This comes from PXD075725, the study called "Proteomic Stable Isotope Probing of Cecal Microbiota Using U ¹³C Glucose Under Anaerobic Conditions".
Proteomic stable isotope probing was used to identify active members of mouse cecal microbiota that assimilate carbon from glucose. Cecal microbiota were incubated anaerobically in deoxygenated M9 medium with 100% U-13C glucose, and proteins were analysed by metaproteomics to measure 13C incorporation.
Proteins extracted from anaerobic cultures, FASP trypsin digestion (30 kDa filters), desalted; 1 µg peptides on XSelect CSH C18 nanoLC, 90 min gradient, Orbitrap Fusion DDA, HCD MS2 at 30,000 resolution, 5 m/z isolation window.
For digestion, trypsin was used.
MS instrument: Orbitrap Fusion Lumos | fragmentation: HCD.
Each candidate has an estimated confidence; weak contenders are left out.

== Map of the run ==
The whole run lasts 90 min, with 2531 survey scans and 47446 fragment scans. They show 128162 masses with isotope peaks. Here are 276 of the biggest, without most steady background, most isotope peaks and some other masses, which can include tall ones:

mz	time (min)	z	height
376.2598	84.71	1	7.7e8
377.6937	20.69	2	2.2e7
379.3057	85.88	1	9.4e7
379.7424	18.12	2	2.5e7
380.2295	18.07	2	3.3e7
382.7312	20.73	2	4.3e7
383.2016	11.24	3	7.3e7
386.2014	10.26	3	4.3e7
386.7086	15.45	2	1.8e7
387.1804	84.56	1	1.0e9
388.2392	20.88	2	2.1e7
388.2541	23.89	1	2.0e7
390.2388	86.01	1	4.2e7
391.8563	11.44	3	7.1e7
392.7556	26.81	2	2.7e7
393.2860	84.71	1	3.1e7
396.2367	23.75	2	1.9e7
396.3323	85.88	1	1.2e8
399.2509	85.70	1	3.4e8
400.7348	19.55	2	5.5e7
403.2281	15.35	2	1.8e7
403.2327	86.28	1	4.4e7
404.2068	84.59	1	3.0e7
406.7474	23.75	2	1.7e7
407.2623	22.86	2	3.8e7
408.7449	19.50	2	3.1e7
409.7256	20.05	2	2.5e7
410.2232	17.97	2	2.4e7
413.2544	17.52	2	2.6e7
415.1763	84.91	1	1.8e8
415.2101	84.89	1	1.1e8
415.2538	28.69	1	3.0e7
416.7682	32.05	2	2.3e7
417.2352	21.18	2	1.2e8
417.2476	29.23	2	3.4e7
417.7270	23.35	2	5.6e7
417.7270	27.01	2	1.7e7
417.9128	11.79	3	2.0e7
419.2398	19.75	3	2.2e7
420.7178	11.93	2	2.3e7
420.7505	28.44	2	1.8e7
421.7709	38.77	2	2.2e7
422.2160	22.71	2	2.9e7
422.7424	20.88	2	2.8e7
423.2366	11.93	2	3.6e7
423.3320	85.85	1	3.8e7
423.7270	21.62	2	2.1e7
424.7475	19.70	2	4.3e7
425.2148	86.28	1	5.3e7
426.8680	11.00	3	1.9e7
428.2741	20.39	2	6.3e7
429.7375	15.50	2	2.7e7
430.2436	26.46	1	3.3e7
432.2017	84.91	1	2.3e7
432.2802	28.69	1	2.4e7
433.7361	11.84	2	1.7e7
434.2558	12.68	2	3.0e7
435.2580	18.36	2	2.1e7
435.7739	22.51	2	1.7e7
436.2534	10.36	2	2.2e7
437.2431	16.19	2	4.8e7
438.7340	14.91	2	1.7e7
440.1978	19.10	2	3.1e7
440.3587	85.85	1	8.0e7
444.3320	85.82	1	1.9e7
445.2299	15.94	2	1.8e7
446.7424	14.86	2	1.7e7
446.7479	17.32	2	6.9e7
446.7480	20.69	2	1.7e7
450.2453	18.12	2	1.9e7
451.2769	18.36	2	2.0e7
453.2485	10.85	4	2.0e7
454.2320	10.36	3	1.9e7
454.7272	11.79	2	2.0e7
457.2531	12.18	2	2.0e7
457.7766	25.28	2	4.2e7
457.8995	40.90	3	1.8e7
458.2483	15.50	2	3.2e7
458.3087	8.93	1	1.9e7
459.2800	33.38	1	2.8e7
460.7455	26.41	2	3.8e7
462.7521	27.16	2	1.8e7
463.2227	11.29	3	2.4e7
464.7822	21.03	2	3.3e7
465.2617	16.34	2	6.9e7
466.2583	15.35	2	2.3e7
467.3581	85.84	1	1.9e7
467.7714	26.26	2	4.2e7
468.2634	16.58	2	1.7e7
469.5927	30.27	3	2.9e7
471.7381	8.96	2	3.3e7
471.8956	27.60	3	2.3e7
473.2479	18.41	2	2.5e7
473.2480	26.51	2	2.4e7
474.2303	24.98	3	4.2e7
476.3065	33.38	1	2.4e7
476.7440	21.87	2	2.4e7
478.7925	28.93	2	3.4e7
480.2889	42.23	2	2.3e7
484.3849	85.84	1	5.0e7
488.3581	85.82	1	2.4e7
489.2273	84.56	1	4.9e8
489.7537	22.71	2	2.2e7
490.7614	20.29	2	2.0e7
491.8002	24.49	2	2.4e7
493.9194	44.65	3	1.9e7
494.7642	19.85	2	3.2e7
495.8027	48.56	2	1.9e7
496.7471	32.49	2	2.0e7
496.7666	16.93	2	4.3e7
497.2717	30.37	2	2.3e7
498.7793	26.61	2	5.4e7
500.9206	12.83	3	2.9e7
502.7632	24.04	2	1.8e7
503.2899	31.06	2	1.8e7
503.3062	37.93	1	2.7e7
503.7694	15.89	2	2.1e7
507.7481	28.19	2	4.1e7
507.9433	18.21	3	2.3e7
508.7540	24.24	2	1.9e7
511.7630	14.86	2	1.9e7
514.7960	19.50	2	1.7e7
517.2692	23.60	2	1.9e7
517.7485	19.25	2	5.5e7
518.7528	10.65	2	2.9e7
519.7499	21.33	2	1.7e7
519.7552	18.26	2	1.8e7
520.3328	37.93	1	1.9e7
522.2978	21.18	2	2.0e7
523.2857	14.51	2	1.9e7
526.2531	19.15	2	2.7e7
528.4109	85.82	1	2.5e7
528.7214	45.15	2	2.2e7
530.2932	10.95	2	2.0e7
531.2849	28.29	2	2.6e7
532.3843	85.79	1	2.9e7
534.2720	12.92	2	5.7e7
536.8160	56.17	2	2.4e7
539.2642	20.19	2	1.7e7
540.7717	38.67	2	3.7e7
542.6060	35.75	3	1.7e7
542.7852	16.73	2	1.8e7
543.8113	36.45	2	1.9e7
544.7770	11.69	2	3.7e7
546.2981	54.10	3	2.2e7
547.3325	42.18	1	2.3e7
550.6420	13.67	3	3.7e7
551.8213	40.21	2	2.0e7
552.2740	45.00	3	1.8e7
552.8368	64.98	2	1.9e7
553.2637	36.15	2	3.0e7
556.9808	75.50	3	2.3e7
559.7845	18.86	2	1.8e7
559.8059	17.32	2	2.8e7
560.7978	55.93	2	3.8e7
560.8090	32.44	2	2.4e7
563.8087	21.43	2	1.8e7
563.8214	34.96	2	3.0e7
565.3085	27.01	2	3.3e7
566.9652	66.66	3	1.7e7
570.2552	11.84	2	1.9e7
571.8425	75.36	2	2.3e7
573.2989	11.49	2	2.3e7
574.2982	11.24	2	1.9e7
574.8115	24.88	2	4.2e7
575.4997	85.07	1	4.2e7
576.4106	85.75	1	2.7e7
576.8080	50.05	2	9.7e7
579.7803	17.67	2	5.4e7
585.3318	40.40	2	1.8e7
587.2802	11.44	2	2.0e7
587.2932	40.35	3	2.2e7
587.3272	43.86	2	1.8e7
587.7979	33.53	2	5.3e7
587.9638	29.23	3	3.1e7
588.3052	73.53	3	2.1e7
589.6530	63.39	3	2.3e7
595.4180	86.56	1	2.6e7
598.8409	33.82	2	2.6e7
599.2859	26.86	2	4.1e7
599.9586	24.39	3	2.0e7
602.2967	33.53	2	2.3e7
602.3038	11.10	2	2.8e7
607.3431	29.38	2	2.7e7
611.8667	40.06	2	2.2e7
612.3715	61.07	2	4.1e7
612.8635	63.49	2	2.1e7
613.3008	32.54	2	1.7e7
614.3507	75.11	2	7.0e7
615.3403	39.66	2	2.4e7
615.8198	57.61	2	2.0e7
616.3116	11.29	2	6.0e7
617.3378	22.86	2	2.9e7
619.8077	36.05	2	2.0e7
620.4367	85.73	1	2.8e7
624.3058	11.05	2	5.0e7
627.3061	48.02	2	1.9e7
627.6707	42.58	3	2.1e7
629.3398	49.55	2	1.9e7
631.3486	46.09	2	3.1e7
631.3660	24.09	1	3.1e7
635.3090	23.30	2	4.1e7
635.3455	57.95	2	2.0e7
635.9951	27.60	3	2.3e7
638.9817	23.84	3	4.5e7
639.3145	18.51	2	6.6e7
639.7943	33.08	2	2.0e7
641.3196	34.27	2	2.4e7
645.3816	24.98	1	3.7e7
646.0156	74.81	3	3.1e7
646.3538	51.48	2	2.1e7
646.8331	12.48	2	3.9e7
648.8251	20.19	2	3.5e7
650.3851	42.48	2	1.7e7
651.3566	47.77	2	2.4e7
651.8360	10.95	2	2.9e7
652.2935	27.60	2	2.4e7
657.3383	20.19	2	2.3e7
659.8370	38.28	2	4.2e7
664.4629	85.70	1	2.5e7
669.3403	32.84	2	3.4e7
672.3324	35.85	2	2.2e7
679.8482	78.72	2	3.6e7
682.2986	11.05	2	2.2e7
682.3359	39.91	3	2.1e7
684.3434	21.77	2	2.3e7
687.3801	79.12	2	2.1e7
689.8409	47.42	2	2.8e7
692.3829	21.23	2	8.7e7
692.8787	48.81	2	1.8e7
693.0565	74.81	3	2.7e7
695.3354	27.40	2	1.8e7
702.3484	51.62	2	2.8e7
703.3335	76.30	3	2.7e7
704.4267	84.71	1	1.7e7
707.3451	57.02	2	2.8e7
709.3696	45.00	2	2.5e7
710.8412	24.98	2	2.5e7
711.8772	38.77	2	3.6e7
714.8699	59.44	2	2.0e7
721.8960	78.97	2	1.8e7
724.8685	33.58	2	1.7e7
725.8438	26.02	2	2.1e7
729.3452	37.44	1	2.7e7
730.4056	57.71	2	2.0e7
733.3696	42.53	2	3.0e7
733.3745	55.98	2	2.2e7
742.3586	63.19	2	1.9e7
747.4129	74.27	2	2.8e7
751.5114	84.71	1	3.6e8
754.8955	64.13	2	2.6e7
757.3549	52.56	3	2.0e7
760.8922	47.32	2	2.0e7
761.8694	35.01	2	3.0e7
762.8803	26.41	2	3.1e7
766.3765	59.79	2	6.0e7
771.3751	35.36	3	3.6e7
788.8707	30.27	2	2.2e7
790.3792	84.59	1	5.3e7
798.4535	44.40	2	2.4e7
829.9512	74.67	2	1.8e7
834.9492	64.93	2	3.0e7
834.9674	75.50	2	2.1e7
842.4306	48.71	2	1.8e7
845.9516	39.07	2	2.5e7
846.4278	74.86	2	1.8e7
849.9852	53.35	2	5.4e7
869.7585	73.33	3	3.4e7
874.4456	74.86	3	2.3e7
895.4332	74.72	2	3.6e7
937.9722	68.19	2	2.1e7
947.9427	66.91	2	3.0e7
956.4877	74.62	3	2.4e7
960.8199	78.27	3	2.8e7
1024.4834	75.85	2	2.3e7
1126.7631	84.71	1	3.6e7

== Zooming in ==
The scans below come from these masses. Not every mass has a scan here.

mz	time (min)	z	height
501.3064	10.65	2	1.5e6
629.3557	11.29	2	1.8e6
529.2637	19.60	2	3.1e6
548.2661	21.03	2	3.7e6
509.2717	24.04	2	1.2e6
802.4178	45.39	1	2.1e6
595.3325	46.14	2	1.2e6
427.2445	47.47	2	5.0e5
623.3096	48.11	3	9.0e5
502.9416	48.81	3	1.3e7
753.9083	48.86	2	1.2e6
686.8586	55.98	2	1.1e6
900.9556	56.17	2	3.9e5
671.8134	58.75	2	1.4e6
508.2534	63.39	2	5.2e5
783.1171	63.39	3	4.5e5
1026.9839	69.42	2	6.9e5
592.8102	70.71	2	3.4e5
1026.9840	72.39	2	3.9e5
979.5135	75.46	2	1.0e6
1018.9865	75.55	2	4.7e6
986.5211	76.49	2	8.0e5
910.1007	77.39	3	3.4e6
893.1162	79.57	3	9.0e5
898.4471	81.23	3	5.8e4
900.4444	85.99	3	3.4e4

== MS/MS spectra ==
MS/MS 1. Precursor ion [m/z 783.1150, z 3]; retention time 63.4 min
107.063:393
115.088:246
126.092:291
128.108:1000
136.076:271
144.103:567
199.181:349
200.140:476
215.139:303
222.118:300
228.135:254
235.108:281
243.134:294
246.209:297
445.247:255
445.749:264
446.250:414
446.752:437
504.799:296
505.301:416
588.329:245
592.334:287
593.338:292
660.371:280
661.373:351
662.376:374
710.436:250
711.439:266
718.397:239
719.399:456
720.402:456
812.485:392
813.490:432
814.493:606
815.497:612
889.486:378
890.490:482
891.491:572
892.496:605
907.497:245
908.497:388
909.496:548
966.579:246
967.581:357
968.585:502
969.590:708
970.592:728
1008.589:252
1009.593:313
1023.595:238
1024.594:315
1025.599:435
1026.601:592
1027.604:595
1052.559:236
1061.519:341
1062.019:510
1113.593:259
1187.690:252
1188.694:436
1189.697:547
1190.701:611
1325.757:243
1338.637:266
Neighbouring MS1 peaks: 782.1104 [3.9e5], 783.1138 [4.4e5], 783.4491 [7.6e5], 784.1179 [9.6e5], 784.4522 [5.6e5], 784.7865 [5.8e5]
Fragment assignments: nothing assigned
Sequences that fit: no confident match

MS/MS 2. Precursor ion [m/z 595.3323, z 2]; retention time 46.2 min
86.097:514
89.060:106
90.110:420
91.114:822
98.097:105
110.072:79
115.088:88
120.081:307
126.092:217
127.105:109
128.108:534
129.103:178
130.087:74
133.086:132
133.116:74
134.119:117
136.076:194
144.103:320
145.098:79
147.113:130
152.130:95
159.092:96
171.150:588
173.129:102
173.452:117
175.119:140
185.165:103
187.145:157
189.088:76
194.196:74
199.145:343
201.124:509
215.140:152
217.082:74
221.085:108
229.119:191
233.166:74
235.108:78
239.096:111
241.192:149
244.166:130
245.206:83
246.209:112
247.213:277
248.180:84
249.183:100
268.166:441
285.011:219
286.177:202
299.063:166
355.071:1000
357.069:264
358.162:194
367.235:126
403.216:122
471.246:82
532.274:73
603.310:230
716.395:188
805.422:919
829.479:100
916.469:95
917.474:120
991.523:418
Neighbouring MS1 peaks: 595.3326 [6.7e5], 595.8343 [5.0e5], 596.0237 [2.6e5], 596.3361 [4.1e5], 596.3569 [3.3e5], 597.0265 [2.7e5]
Fragment assignments:
175.119,y1+ +R
805.422,y7+
403.216,y7++
991.523,y9+ +SV
199.145,b2+ +VV
286.177,b3+ +S
268.166,b3-H2O+
367.235,b4-H2O+
171.150,a2+
86.097,Imm-L/I
120.081,Imm-F
Sequences that fit: {"VVSVPSEGLFR": 0.90}

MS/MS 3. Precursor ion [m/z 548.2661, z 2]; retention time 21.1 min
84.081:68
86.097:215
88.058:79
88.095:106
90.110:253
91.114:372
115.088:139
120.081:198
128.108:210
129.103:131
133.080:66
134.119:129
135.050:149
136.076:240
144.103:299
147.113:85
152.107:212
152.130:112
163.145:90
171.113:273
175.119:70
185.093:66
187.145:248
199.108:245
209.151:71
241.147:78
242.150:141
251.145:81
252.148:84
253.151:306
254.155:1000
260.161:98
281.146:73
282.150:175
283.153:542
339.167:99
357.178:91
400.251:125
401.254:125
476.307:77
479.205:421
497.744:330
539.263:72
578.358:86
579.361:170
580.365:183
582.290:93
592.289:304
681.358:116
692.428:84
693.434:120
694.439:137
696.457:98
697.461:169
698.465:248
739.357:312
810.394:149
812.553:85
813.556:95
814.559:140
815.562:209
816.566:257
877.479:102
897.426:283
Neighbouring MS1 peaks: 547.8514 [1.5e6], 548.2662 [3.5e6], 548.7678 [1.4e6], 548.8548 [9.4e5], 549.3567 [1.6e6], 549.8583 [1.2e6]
Fragment assignments:
175.119,y1+ +R
479.205,y4+ +GSC[Carbamidomethyl]
592.289,y5+ +L
739.357,y6+ +F
810.394,y7+ +A
897.426,y8+ +S
497.744,y9++ +P
199.108,b2+ +TP
357.178,b4+ +SA
339.167,b4-H2O+
171.113,a2+
539.263,prec-H2O++
86.097,Imm-L/I
120.081,Imm-F
Sequences that fit: {"TPSAFLGSC[Carbamidomethyl]R": 0.99}

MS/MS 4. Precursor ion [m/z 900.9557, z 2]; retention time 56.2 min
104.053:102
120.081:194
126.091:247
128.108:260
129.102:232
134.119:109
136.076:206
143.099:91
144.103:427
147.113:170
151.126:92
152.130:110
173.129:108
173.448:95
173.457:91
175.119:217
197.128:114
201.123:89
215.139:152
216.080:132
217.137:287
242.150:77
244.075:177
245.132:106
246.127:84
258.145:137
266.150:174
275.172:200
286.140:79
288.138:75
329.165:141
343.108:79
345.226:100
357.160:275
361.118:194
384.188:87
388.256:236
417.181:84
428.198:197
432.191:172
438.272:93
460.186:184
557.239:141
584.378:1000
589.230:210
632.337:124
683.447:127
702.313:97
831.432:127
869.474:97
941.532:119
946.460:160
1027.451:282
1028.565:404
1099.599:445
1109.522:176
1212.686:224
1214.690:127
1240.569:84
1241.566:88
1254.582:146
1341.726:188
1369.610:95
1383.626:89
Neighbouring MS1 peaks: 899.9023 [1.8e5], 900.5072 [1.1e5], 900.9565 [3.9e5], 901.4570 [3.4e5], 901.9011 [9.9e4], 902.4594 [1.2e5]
Fragment assignments:
147.113,y1+ +K
275.172,y2+ +Q
388.256,y3+ +I
584.378,y5+ +PV
683.447,y6+ +V
941.532,y8+ +EE
1028.565,y9+ +S
1099.599,y10+ +A
1212.686,y11+ +I
1341.726,y12+ +E
361.118,b4+
460.186,b5+ +V
589.230,b6+ +E
702.313,b7+ +I
129.102,y1-H2O+
258.145,y2-NH3+
343.108,b4-H2O+
432.191,a5+
286.140,GVE internal
288.138,MGV internal
417.181,MGVE internal
438.272,PVIQ internal
104.053,Imm-M
Sequences that fit: {"GDMGVEIASEEVPVIQK": 0.99}

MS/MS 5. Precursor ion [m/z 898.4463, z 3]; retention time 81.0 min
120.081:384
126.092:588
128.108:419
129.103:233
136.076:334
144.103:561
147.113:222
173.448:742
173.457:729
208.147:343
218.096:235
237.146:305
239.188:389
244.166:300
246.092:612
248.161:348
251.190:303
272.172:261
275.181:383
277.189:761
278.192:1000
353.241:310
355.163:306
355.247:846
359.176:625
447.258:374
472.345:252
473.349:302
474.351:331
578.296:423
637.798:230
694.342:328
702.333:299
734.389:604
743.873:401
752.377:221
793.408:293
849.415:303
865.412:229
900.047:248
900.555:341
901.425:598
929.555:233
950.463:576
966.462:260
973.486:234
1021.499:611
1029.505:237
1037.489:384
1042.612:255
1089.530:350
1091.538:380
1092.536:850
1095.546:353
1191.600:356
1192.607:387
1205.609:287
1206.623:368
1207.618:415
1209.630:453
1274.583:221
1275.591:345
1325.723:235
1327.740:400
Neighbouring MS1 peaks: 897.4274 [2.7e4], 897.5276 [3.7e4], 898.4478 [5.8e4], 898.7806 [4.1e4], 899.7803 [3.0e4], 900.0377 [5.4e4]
Fragment assignments:
147.113,y1+ +K
248.161,y2+ +T
447.258,y4+ +AQ
578.296,y5+ +M
734.389,y7+ +GV
849.415,y8+ +D
950.463,y9+ +T
1021.499,y10+ +A
1092.536,y11+ +A
1191.600,y12+ +V
246.092,b2+ +NM
359.176,b3+ +I
129.103,y1-H2O+
218.096,a2+
1192.607,y12+ 13C
Sequences that fit: {"NMITGAAQM[Oxidation]DGAILVVAATDGVMAQTK": 0.90}

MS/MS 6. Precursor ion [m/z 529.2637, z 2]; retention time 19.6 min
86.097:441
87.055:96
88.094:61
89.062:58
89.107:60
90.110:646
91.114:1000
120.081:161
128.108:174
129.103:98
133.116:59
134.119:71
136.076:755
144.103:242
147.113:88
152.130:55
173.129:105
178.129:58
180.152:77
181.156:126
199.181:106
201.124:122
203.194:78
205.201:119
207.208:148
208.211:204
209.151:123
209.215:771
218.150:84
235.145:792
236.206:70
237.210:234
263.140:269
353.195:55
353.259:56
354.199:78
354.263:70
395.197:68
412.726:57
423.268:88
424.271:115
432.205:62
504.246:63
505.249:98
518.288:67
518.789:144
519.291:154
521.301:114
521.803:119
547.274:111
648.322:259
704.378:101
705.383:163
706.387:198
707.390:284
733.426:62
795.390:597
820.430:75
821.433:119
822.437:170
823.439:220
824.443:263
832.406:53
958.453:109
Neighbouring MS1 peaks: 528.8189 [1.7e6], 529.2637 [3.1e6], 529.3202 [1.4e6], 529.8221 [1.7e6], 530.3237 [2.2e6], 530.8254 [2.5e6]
Fragment assignments: nothing assigned
Sequences that fit: no reliable match

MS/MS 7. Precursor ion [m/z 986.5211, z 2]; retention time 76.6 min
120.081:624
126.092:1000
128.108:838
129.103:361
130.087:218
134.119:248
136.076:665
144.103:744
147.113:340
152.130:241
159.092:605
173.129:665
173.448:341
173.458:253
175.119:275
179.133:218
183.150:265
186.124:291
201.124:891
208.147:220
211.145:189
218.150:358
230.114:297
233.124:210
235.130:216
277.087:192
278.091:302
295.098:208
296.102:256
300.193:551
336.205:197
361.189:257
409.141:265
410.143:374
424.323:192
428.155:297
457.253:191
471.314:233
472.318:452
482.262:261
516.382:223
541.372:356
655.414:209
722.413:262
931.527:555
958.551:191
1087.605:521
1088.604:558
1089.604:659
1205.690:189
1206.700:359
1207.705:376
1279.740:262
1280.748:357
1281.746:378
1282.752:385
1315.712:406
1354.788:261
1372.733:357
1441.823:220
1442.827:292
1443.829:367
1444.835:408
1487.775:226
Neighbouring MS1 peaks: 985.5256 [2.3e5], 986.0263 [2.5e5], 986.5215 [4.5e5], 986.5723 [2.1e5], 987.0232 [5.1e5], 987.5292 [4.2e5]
Fragment assignments: nothing assigned
Sequences that fit: unknown

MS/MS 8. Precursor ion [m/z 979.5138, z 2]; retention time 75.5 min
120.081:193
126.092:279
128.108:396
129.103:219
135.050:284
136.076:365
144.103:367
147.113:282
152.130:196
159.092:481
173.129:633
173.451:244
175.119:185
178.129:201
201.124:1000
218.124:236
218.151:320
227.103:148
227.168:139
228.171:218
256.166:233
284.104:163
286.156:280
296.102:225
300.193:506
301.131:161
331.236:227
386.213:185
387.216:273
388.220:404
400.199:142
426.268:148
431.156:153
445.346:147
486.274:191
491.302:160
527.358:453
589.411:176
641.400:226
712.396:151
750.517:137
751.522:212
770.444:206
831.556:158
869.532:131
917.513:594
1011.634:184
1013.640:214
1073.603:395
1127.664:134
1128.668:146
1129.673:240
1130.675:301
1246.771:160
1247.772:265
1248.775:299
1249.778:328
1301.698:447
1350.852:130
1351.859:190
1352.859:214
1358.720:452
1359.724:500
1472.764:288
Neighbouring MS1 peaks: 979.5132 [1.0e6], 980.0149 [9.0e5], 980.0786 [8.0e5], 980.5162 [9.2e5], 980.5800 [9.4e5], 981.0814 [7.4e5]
Fragment assignments:
147.113,y1+ +K
218.151,y2+ +A
331.236,y3+ +L
527.358,y5+ +PV
641.400,y6+ +N
770.444,y7+ +E
917.513,y8+ +F
1073.603,y10+ +GV
1301.698,y12+ +PM
1358.720,y13+ +G
1472.764,y14+ +N
201.124,b2+ +TV
300.193,b3+ +V
486.274,b4+ +W
129.103,y1-H2O+
173.129,a2+
400.199,VWN internal
120.081,Imm-F
159.092,Imm-W
1359.724,y13+ 13C
Sequences that fit: {"TVVWNGPMGVFENPVLAK": 0.99}

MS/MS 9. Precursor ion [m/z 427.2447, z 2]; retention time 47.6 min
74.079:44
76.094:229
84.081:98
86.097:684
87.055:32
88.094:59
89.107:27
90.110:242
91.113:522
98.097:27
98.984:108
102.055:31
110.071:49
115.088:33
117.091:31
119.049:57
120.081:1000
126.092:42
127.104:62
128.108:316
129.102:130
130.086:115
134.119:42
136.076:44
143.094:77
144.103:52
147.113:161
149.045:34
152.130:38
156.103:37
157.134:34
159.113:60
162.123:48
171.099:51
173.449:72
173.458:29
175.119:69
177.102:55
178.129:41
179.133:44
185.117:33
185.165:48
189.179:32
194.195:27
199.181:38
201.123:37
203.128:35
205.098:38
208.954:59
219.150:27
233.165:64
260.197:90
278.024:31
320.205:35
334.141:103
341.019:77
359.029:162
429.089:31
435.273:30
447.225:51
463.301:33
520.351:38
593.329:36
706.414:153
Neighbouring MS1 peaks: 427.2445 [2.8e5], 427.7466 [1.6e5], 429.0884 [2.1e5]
Fragment assignments:
147.113,y1+ +K
260.197,y2+ +L
520.351,y4+ +FI
706.414,y6+ +GE
205.098,b2+ +FG
334.141,b3+ +E
129.102,y1-H2O+
130.086,y1-NH3+
177.102,a2+
447.225,GEFI internal
84.081,Imm-K-NH3
86.097,Imm-L/I
102.055,Imm-E
120.081,Imm-F
Sequences that fit: {"FGEFILK": 0.90}

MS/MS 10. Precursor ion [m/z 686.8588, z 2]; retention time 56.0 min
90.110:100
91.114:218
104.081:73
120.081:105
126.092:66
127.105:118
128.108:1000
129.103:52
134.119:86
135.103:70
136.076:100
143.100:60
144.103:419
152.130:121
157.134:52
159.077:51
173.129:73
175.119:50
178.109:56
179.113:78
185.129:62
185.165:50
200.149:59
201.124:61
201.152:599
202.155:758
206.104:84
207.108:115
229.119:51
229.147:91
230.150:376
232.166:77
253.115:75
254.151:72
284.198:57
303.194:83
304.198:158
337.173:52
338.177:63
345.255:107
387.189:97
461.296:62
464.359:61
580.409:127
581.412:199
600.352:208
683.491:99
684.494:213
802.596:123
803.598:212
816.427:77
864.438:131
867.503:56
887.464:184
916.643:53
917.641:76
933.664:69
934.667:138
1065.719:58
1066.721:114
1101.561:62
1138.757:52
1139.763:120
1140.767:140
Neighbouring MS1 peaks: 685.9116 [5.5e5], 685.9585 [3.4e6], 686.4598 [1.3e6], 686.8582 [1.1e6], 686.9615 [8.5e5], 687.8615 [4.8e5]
Fragment assignments:
600.352,y5+
816.427,y7+ +TD
887.464,y8+ +A
1101.561,y10+ +DV
159.077,b2+ +AS
387.189,b4+ +LD
129.103,y1-H2O+
254.151,b3-H2O+
Sequences that fit: {"ASLDVATDPWGIK": 0.90}

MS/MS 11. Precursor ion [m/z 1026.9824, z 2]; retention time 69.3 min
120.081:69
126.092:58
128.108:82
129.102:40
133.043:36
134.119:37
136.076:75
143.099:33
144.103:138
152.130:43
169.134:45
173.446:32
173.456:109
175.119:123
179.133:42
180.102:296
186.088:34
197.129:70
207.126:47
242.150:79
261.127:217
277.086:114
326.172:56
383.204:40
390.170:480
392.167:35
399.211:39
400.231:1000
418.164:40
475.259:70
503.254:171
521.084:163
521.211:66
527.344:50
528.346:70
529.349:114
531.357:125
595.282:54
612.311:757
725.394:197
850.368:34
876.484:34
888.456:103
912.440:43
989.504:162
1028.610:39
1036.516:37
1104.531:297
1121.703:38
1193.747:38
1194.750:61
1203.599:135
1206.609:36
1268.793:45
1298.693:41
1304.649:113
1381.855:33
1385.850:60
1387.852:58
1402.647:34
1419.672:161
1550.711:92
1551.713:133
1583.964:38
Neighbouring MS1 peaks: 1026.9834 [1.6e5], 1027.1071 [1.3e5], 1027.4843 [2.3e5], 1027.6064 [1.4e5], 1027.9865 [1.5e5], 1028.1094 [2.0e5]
Fragment assignments: nothing assigned
Sequences that fit: unassigned

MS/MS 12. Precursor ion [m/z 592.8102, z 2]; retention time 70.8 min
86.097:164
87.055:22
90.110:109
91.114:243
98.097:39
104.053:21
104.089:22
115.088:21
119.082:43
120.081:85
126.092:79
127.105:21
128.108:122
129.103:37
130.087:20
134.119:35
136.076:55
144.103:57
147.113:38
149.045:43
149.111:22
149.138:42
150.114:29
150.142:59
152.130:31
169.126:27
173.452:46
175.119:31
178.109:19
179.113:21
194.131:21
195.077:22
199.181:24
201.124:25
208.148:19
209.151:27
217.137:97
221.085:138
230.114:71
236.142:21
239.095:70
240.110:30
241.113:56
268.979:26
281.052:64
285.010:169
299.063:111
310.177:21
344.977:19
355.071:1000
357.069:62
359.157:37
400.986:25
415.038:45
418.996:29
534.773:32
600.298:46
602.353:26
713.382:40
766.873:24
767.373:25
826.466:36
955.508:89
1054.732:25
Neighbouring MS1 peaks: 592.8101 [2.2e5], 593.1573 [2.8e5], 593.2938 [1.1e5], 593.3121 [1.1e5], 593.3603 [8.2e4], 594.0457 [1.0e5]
Fragment assignments:
175.119,y1+ +R
600.298,y4+ +FFM
713.382,y5+ +L
826.466,y6+ +L
955.508,y7+ +E
230.114,b2+ +TQ
359.157,b3+ +E
86.097,Imm-L/I
104.053,Imm-M
120.081,Imm-F
Sequences that fit: {"TQELLFFMR": 0.90}

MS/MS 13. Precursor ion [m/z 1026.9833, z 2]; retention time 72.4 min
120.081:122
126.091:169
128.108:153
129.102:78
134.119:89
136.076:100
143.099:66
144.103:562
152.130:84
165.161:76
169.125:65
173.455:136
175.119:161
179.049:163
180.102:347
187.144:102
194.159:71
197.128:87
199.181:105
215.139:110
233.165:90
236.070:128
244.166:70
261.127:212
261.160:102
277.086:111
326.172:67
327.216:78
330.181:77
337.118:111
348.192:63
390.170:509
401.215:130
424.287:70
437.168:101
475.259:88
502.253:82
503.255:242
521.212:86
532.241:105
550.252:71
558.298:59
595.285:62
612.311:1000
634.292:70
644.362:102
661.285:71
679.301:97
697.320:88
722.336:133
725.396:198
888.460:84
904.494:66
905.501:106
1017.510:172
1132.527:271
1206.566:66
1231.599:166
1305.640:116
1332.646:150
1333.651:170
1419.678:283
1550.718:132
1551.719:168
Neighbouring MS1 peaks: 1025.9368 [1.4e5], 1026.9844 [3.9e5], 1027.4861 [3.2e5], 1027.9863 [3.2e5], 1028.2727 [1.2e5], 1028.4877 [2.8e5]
Fragment assignments: nothing assigned
Sequences that fit: no confident match

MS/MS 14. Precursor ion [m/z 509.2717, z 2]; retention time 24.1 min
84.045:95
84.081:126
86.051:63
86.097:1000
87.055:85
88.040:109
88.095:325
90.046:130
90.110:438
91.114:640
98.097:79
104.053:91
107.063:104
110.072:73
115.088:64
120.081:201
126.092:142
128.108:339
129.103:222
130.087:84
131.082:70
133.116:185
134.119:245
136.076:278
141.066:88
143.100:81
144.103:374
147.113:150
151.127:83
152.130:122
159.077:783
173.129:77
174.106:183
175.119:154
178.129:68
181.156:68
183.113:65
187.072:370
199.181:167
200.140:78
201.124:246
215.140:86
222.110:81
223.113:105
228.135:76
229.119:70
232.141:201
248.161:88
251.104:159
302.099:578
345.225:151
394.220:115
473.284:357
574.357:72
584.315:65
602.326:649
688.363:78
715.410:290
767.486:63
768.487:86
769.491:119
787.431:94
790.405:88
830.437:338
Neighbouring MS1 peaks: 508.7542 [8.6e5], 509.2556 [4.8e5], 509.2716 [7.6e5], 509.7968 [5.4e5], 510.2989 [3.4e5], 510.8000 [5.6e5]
Fragment assignments:
147.113,y1+ +K
248.161,y2+ +T
790.405,y6+
228.135,b2+ +IN
129.103,y1-H2O+
130.087,y1-NH3+
200.140,a2+
84.045,Imm-E-H2O
84.081,Imm-K-NH3
86.097,Imm-L/I
87.055,Imm-N
Sequences that fit: {"INNLEWTK": 0.40}

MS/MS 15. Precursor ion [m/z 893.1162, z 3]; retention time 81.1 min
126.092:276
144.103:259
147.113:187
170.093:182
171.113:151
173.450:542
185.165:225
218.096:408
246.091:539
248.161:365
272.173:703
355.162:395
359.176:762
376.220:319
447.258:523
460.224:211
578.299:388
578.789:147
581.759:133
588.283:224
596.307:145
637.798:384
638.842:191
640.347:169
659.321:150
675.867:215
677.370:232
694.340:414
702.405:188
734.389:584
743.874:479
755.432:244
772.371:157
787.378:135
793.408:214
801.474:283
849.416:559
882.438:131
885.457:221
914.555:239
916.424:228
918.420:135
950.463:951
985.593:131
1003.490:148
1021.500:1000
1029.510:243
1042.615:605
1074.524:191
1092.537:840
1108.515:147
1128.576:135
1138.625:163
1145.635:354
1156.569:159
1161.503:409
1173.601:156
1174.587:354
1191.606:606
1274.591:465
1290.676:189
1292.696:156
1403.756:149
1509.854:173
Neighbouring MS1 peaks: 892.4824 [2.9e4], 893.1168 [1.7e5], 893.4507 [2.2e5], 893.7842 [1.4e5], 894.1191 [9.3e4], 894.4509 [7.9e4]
Against scan 5, this peptide measures about 15.99 Da lighter. The peaks in common include scan 5's y4+, y5+, y7+, y8+, y9+, y10+, y11+ and y12+.
Fragment assignments:
147.113,y1+ +K
248.161,y2+ +T
376.220,y3+ +Q
447.258,y4+ +A
578.299,y5+ +M
677.370,y6+ +V
734.389,y7+ +G
849.416,y8+ +D
950.463,y9+ +T
1021.500,y10+ +A
1092.537,y11+ +A
1191.606,y12+ +V
596.307,y12++
1290.676,y13+ +V
1403.756,y14+ +L
246.091,b2+ +NM
359.176,b3+ +I
460.224,b4+ +T
588.283,b6+ +GA
659.321,b7+ +A
787.378,b8+ +Q
918.420,b9+ +M
1161.503,b12+ +DGA
1274.591,b13+ +I
1003.490,y10-H2O+
1074.524,y11-H2O+
1173.601,y12-H2O+
1174.587,y12-NH3+
218.096,a2+
171.113,VA internal
Sequences that fit: {"NMITGAAQMDGAILVVAATDGVMAQTK": 0.99}

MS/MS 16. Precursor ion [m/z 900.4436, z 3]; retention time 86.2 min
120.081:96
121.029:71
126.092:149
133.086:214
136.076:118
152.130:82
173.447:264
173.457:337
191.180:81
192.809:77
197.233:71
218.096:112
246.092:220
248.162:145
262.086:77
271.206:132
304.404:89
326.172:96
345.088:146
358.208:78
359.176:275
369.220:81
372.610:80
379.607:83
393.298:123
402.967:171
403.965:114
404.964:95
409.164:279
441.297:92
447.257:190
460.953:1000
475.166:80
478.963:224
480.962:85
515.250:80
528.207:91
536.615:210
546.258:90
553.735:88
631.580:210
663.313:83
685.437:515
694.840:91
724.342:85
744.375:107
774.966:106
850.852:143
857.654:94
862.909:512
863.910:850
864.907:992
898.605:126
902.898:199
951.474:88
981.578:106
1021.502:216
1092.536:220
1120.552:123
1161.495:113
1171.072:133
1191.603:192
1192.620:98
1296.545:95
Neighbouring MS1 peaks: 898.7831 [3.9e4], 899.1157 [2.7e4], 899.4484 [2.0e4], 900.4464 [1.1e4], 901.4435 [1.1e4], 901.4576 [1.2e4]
Fragment assignments:
248.162,y2+ +TK
447.257,y4+ +AQ
1021.502,y10+
1092.536,y11+ +A
1191.603,y12+ +V
1120.552,y23++
1171.072,y24++ +T
246.092,b2+ +NM
359.176,b3+ +I
1296.545,b13+
358.208,y3-H2O+
218.096,a2+
Sequences that fit: {"NMITGAAQMDGAILVVAATDGVMAQTK with a sodium ion in place of a proton (+21.982 Da) (unlocalised)": 0.40}

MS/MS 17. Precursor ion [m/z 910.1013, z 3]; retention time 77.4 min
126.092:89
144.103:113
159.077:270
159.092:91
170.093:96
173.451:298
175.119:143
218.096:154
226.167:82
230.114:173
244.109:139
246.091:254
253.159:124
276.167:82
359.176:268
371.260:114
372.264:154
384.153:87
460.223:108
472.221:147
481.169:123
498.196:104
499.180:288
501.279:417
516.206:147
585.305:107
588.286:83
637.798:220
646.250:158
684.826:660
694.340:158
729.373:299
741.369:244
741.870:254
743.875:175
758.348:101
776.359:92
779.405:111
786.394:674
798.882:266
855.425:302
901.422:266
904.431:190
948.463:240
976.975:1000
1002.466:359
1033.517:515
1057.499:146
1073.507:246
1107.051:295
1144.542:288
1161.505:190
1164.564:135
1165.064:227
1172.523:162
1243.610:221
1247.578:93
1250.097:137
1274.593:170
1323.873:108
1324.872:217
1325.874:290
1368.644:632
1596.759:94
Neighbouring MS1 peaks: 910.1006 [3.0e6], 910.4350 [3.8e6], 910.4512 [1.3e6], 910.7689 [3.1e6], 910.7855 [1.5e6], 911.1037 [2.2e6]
Fragment assignments:
175.119,y1+ +R
779.405,y6+
1057.499,y8+ +YD
1172.523,y9+ +D
1368.644,y11+ +PV
684.826,y11++
741.369,y12++ +L
1596.759,y13+ +D
798.882,y13++
855.425,y14++ +I
948.463,y15++ +W
976.975,y16++ +G
1033.517,y17++ +L
1107.051,y18++ +F
1164.564,y19++ +D
1250.097,y21++ +GN
159.077,b2+ +TG
230.114,b3+ +A
516.206,b6+ +GND
776.359,b8+ +FL
1247.578,b12+
384.153,b5-NH3+
498.196,b6-H2O+
499.180,b6-NH3+
646.250,b7-NH3+
758.348,b8-H2O+
904.431,prec-NH3+++
244.109,GW internal
472.221,GWID internal
159.092,Imm-W
741.870,y12++ 13C
1165.064,y19++ 13C
Sequences that fit: {"TGAGNDFLGWIDLPVDYDKEEFAR": 0.99}
Probably co-isolated: NMITGAAQMDGAILVVAATDGPMPQTR, 3+, precursor 910.45. Ions: b2+ 246.091, y2+ 276.167, b3+ 359.176, b4+ 460.223, y4+ 501.279, b6+ 588.286, y6+ 729.373, y7+ 786.394, y8+ 901.422, y9+ 1002.466, y10+ 1073.507, y11+ 1144.542, b12+ 1161.505, y12+ 1243.610, b13+ 1274.593

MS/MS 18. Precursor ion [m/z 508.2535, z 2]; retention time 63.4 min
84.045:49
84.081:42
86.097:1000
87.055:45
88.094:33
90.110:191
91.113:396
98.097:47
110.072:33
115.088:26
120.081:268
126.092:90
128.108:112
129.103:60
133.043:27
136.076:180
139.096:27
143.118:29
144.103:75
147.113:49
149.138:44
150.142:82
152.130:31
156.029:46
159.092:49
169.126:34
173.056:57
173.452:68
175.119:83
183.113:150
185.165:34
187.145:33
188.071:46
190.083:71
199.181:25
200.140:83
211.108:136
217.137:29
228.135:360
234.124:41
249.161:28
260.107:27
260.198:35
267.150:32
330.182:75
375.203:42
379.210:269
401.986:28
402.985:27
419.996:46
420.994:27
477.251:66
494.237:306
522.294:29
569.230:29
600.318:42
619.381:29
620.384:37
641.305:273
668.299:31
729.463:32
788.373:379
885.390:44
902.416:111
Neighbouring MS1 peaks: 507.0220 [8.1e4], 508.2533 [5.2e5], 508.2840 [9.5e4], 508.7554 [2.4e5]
Fragment assignments:
175.119,y1+ +R
379.210,y3+ +GF
494.237,y4+ +D
641.305,y5+ +F
788.373,y6+ +F
902.416,y7+ +N
228.135,b2+ +LN
375.203,b3+ +F
885.390,y7-NH3+
211.108,b2-NH3+
200.140,a2+
173.056,DG internal
86.097,Imm-L/I
87.055,Imm-N
120.081,Imm-F
Sequences that fit: {"LNFFDGFR": 0.50, "INFFDGFR": 0.50}

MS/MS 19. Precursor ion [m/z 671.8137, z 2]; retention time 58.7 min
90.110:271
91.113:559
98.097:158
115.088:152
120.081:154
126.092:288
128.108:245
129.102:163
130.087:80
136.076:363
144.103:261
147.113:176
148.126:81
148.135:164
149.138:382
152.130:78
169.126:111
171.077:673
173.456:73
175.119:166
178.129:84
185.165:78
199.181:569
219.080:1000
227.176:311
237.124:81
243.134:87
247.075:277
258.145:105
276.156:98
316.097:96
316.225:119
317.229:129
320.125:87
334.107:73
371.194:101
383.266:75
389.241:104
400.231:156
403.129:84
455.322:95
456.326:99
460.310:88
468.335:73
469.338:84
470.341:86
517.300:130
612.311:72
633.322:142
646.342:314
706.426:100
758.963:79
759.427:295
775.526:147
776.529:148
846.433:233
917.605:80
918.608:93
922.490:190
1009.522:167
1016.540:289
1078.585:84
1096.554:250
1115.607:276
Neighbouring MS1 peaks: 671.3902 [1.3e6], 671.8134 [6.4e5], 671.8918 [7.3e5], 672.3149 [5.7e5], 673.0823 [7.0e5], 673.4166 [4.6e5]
Fragment assignments:
147.113,y1+ +K
276.156,y2+ +E
389.241,y3+ +I
517.300,y4+ +Q
646.342,y5+ +E
759.427,y6+ +I
922.490,y7+ +Y
1009.522,y8+ +S
334.107,b3+ +DM[Oxidation]A
129.102,y1-H2O+
130.087,y1-NH3+
258.145,y2-H2O+
316.097,b3-H2O+
403.129,b4-H2O+
136.076,Imm-Y
Sequences that fit: {"DM[Oxidation]ASYIEQIEK": 0.99}
Probably co-isolated: IIVGINVSELER, 2+, precursor 671.39. Ions: y1+ 175.119, b2+ 227.176, b4+ 383.266, y5+ 633.322, y7+ 846.433, y9+ 1016.540, y10+ 1115.607

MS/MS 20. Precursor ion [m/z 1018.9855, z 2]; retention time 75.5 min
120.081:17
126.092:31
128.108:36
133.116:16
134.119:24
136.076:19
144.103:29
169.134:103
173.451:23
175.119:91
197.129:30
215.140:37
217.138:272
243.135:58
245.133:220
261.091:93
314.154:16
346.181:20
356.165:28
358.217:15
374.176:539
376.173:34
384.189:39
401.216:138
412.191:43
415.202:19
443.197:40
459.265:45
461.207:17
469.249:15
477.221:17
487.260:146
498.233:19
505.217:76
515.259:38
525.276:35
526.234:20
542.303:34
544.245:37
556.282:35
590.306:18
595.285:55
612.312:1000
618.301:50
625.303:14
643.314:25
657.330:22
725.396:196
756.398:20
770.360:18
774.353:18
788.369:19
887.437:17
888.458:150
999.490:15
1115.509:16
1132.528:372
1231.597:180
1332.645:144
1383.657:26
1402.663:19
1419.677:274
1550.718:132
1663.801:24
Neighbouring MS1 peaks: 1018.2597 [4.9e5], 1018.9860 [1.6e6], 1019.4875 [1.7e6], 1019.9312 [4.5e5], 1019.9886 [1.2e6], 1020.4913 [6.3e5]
Fragment assignments: nothing assigned
Sequences that fit: unassigned

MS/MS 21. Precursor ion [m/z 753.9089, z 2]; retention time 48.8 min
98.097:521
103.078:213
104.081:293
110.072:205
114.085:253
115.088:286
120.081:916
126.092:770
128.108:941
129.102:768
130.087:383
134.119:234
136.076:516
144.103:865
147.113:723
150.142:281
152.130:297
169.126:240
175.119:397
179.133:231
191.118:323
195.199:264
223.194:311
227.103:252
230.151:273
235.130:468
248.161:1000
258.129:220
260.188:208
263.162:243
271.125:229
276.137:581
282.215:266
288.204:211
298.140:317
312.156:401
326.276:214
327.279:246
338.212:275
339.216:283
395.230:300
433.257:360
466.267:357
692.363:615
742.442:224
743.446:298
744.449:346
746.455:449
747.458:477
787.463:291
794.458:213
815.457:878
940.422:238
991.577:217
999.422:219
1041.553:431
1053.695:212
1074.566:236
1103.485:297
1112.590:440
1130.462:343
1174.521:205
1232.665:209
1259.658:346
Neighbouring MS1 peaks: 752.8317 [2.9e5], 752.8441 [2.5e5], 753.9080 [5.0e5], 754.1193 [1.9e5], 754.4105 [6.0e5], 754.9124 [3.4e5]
Fragment assignments:
147.113,y1+ +K
248.161,y2+ +T
395.230,y3+ +F
466.267,y4+ +A
692.363,y6+ +PE
1074.566,y9+ +PWV
433.257,b3+ +LYR
815.457,b6+ +PWV
1041.553,b8+ +PE
1112.590,b9+ +A
1259.658,b10+ +F
129.102,y1-H2O+
130.087,y1-NH3+
230.151,y2-H2O+
787.463,a6+
298.140,PEA internal
120.081,Imm-F
136.076,Imm-Y
Sequences that fit: {"LYRPWVPEAFTK": 0.99}

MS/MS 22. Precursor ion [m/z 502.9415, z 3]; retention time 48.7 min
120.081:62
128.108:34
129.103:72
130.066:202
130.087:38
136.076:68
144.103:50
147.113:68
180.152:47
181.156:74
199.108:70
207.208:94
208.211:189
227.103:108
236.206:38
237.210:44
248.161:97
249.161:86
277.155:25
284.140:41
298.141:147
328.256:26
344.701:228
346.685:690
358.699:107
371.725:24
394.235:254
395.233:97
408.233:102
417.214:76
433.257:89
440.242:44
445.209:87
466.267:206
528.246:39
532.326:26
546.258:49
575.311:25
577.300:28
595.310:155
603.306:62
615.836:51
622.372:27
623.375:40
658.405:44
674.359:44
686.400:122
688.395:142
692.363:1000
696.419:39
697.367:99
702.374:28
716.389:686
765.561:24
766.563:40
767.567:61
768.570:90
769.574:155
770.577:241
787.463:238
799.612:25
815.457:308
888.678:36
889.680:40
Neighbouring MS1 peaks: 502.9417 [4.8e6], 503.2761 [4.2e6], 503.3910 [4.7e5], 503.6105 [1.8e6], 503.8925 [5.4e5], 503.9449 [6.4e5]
Same neutral mass as scan 21, in a different charge state and at about the same time. Recurring here: that scan's b3+, b6+, y1+, y2+, y3+, y4+ and y6+.
Fragment assignments:
147.113,y1+ +K
248.161,y2+ +T
395.233,y3+ +F
466.267,y4+ +A
595.310,y5+ +E
692.363,y6+ +P
346.685,y6++
615.836,y10++
697.367,y11++ +Y
277.155,b2+ +LY
433.257,b3+ +R
716.389,b5+ +PW
358.699,b5++
815.457,b6+ +V
408.233,b6++
129.103,y1-H2O+
130.087,y1-NH3+
577.300,y5-H2O+
674.359,y6-H2O+
249.161,a2+
688.395,a5+
787.463,a6+
199.108,PE-CO internal
227.103,PE internal
284.140,PW internal
298.141,PEA internal
440.242,RPW internal
445.209,PEAF internal
546.258,PEAFT internal
603.306,YRPW internal
120.081,Imm-F
136.076,Imm-Y
Sequences that fit: {"LYRPWVPEAFTK": 0.99}

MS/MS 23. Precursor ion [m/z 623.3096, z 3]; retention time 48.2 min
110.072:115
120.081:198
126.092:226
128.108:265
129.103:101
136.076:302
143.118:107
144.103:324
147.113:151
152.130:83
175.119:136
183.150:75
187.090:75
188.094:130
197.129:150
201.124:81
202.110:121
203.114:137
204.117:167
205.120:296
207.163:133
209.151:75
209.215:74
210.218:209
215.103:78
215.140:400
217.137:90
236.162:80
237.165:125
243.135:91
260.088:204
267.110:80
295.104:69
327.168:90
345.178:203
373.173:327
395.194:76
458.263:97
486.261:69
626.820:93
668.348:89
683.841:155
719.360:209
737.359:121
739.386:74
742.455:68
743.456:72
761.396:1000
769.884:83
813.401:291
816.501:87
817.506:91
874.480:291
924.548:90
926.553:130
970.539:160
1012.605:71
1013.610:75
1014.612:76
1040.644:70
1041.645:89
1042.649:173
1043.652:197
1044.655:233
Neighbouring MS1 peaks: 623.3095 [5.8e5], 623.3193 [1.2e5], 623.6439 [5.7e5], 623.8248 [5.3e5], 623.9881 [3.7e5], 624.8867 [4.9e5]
Fragment assignments:
175.119,y1+ +R
668.348,y5+
739.386,y6+ +A
626.820,y11++
683.841,y12++ +N
719.360,y13++ +A
769.884,y14++ +T
813.401,y15++ +S
243.135,b2+ +EI
215.140,a2+
110.072,Imm-H
Sequences that fit: {"EISTANAEAELAHDIQR": 0.99}

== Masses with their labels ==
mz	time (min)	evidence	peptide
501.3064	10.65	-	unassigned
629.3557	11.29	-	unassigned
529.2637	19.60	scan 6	unassigned
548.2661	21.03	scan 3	TPSAFLGSC[Carbamidomethyl]R
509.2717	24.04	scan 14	INNLEWTK (only a guess)
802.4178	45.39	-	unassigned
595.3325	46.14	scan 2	VVSVPSEGLFR
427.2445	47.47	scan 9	FGEFILK
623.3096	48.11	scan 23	EISTANAEAELAHDIQR
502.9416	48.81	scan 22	LYRPWVPEAFTK
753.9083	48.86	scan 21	LYRPWVPEAFTK
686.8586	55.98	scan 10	ASLDVATDPWGIK
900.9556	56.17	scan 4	GDMGVEIASEEVPVIQK
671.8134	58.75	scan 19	DM[Oxidation]ASYIEQIEK
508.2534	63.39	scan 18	LNFFDGFR (I or L uncertain)
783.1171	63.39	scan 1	unassigned
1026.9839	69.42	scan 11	unassigned
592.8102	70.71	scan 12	TQELLFFMR
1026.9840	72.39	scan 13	unassigned
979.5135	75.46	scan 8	TVVWNGPMGVFENPVLAK
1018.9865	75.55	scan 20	unassigned
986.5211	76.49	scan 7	unassigned
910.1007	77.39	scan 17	TGAGNDFLGWIDLPVDYDKEEFAR
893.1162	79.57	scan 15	NMITGAAQMDGAILVVAATDGVMAQTK
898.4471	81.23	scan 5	NMITGAAQM[Oxidation]DGAILVVAATDGVMAQTK
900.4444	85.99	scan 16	NMITGAAQMDGAILVVAATDGVMAQTK + a sodium ion in place of a proton (+21.982 Da) (site open) (only a guess)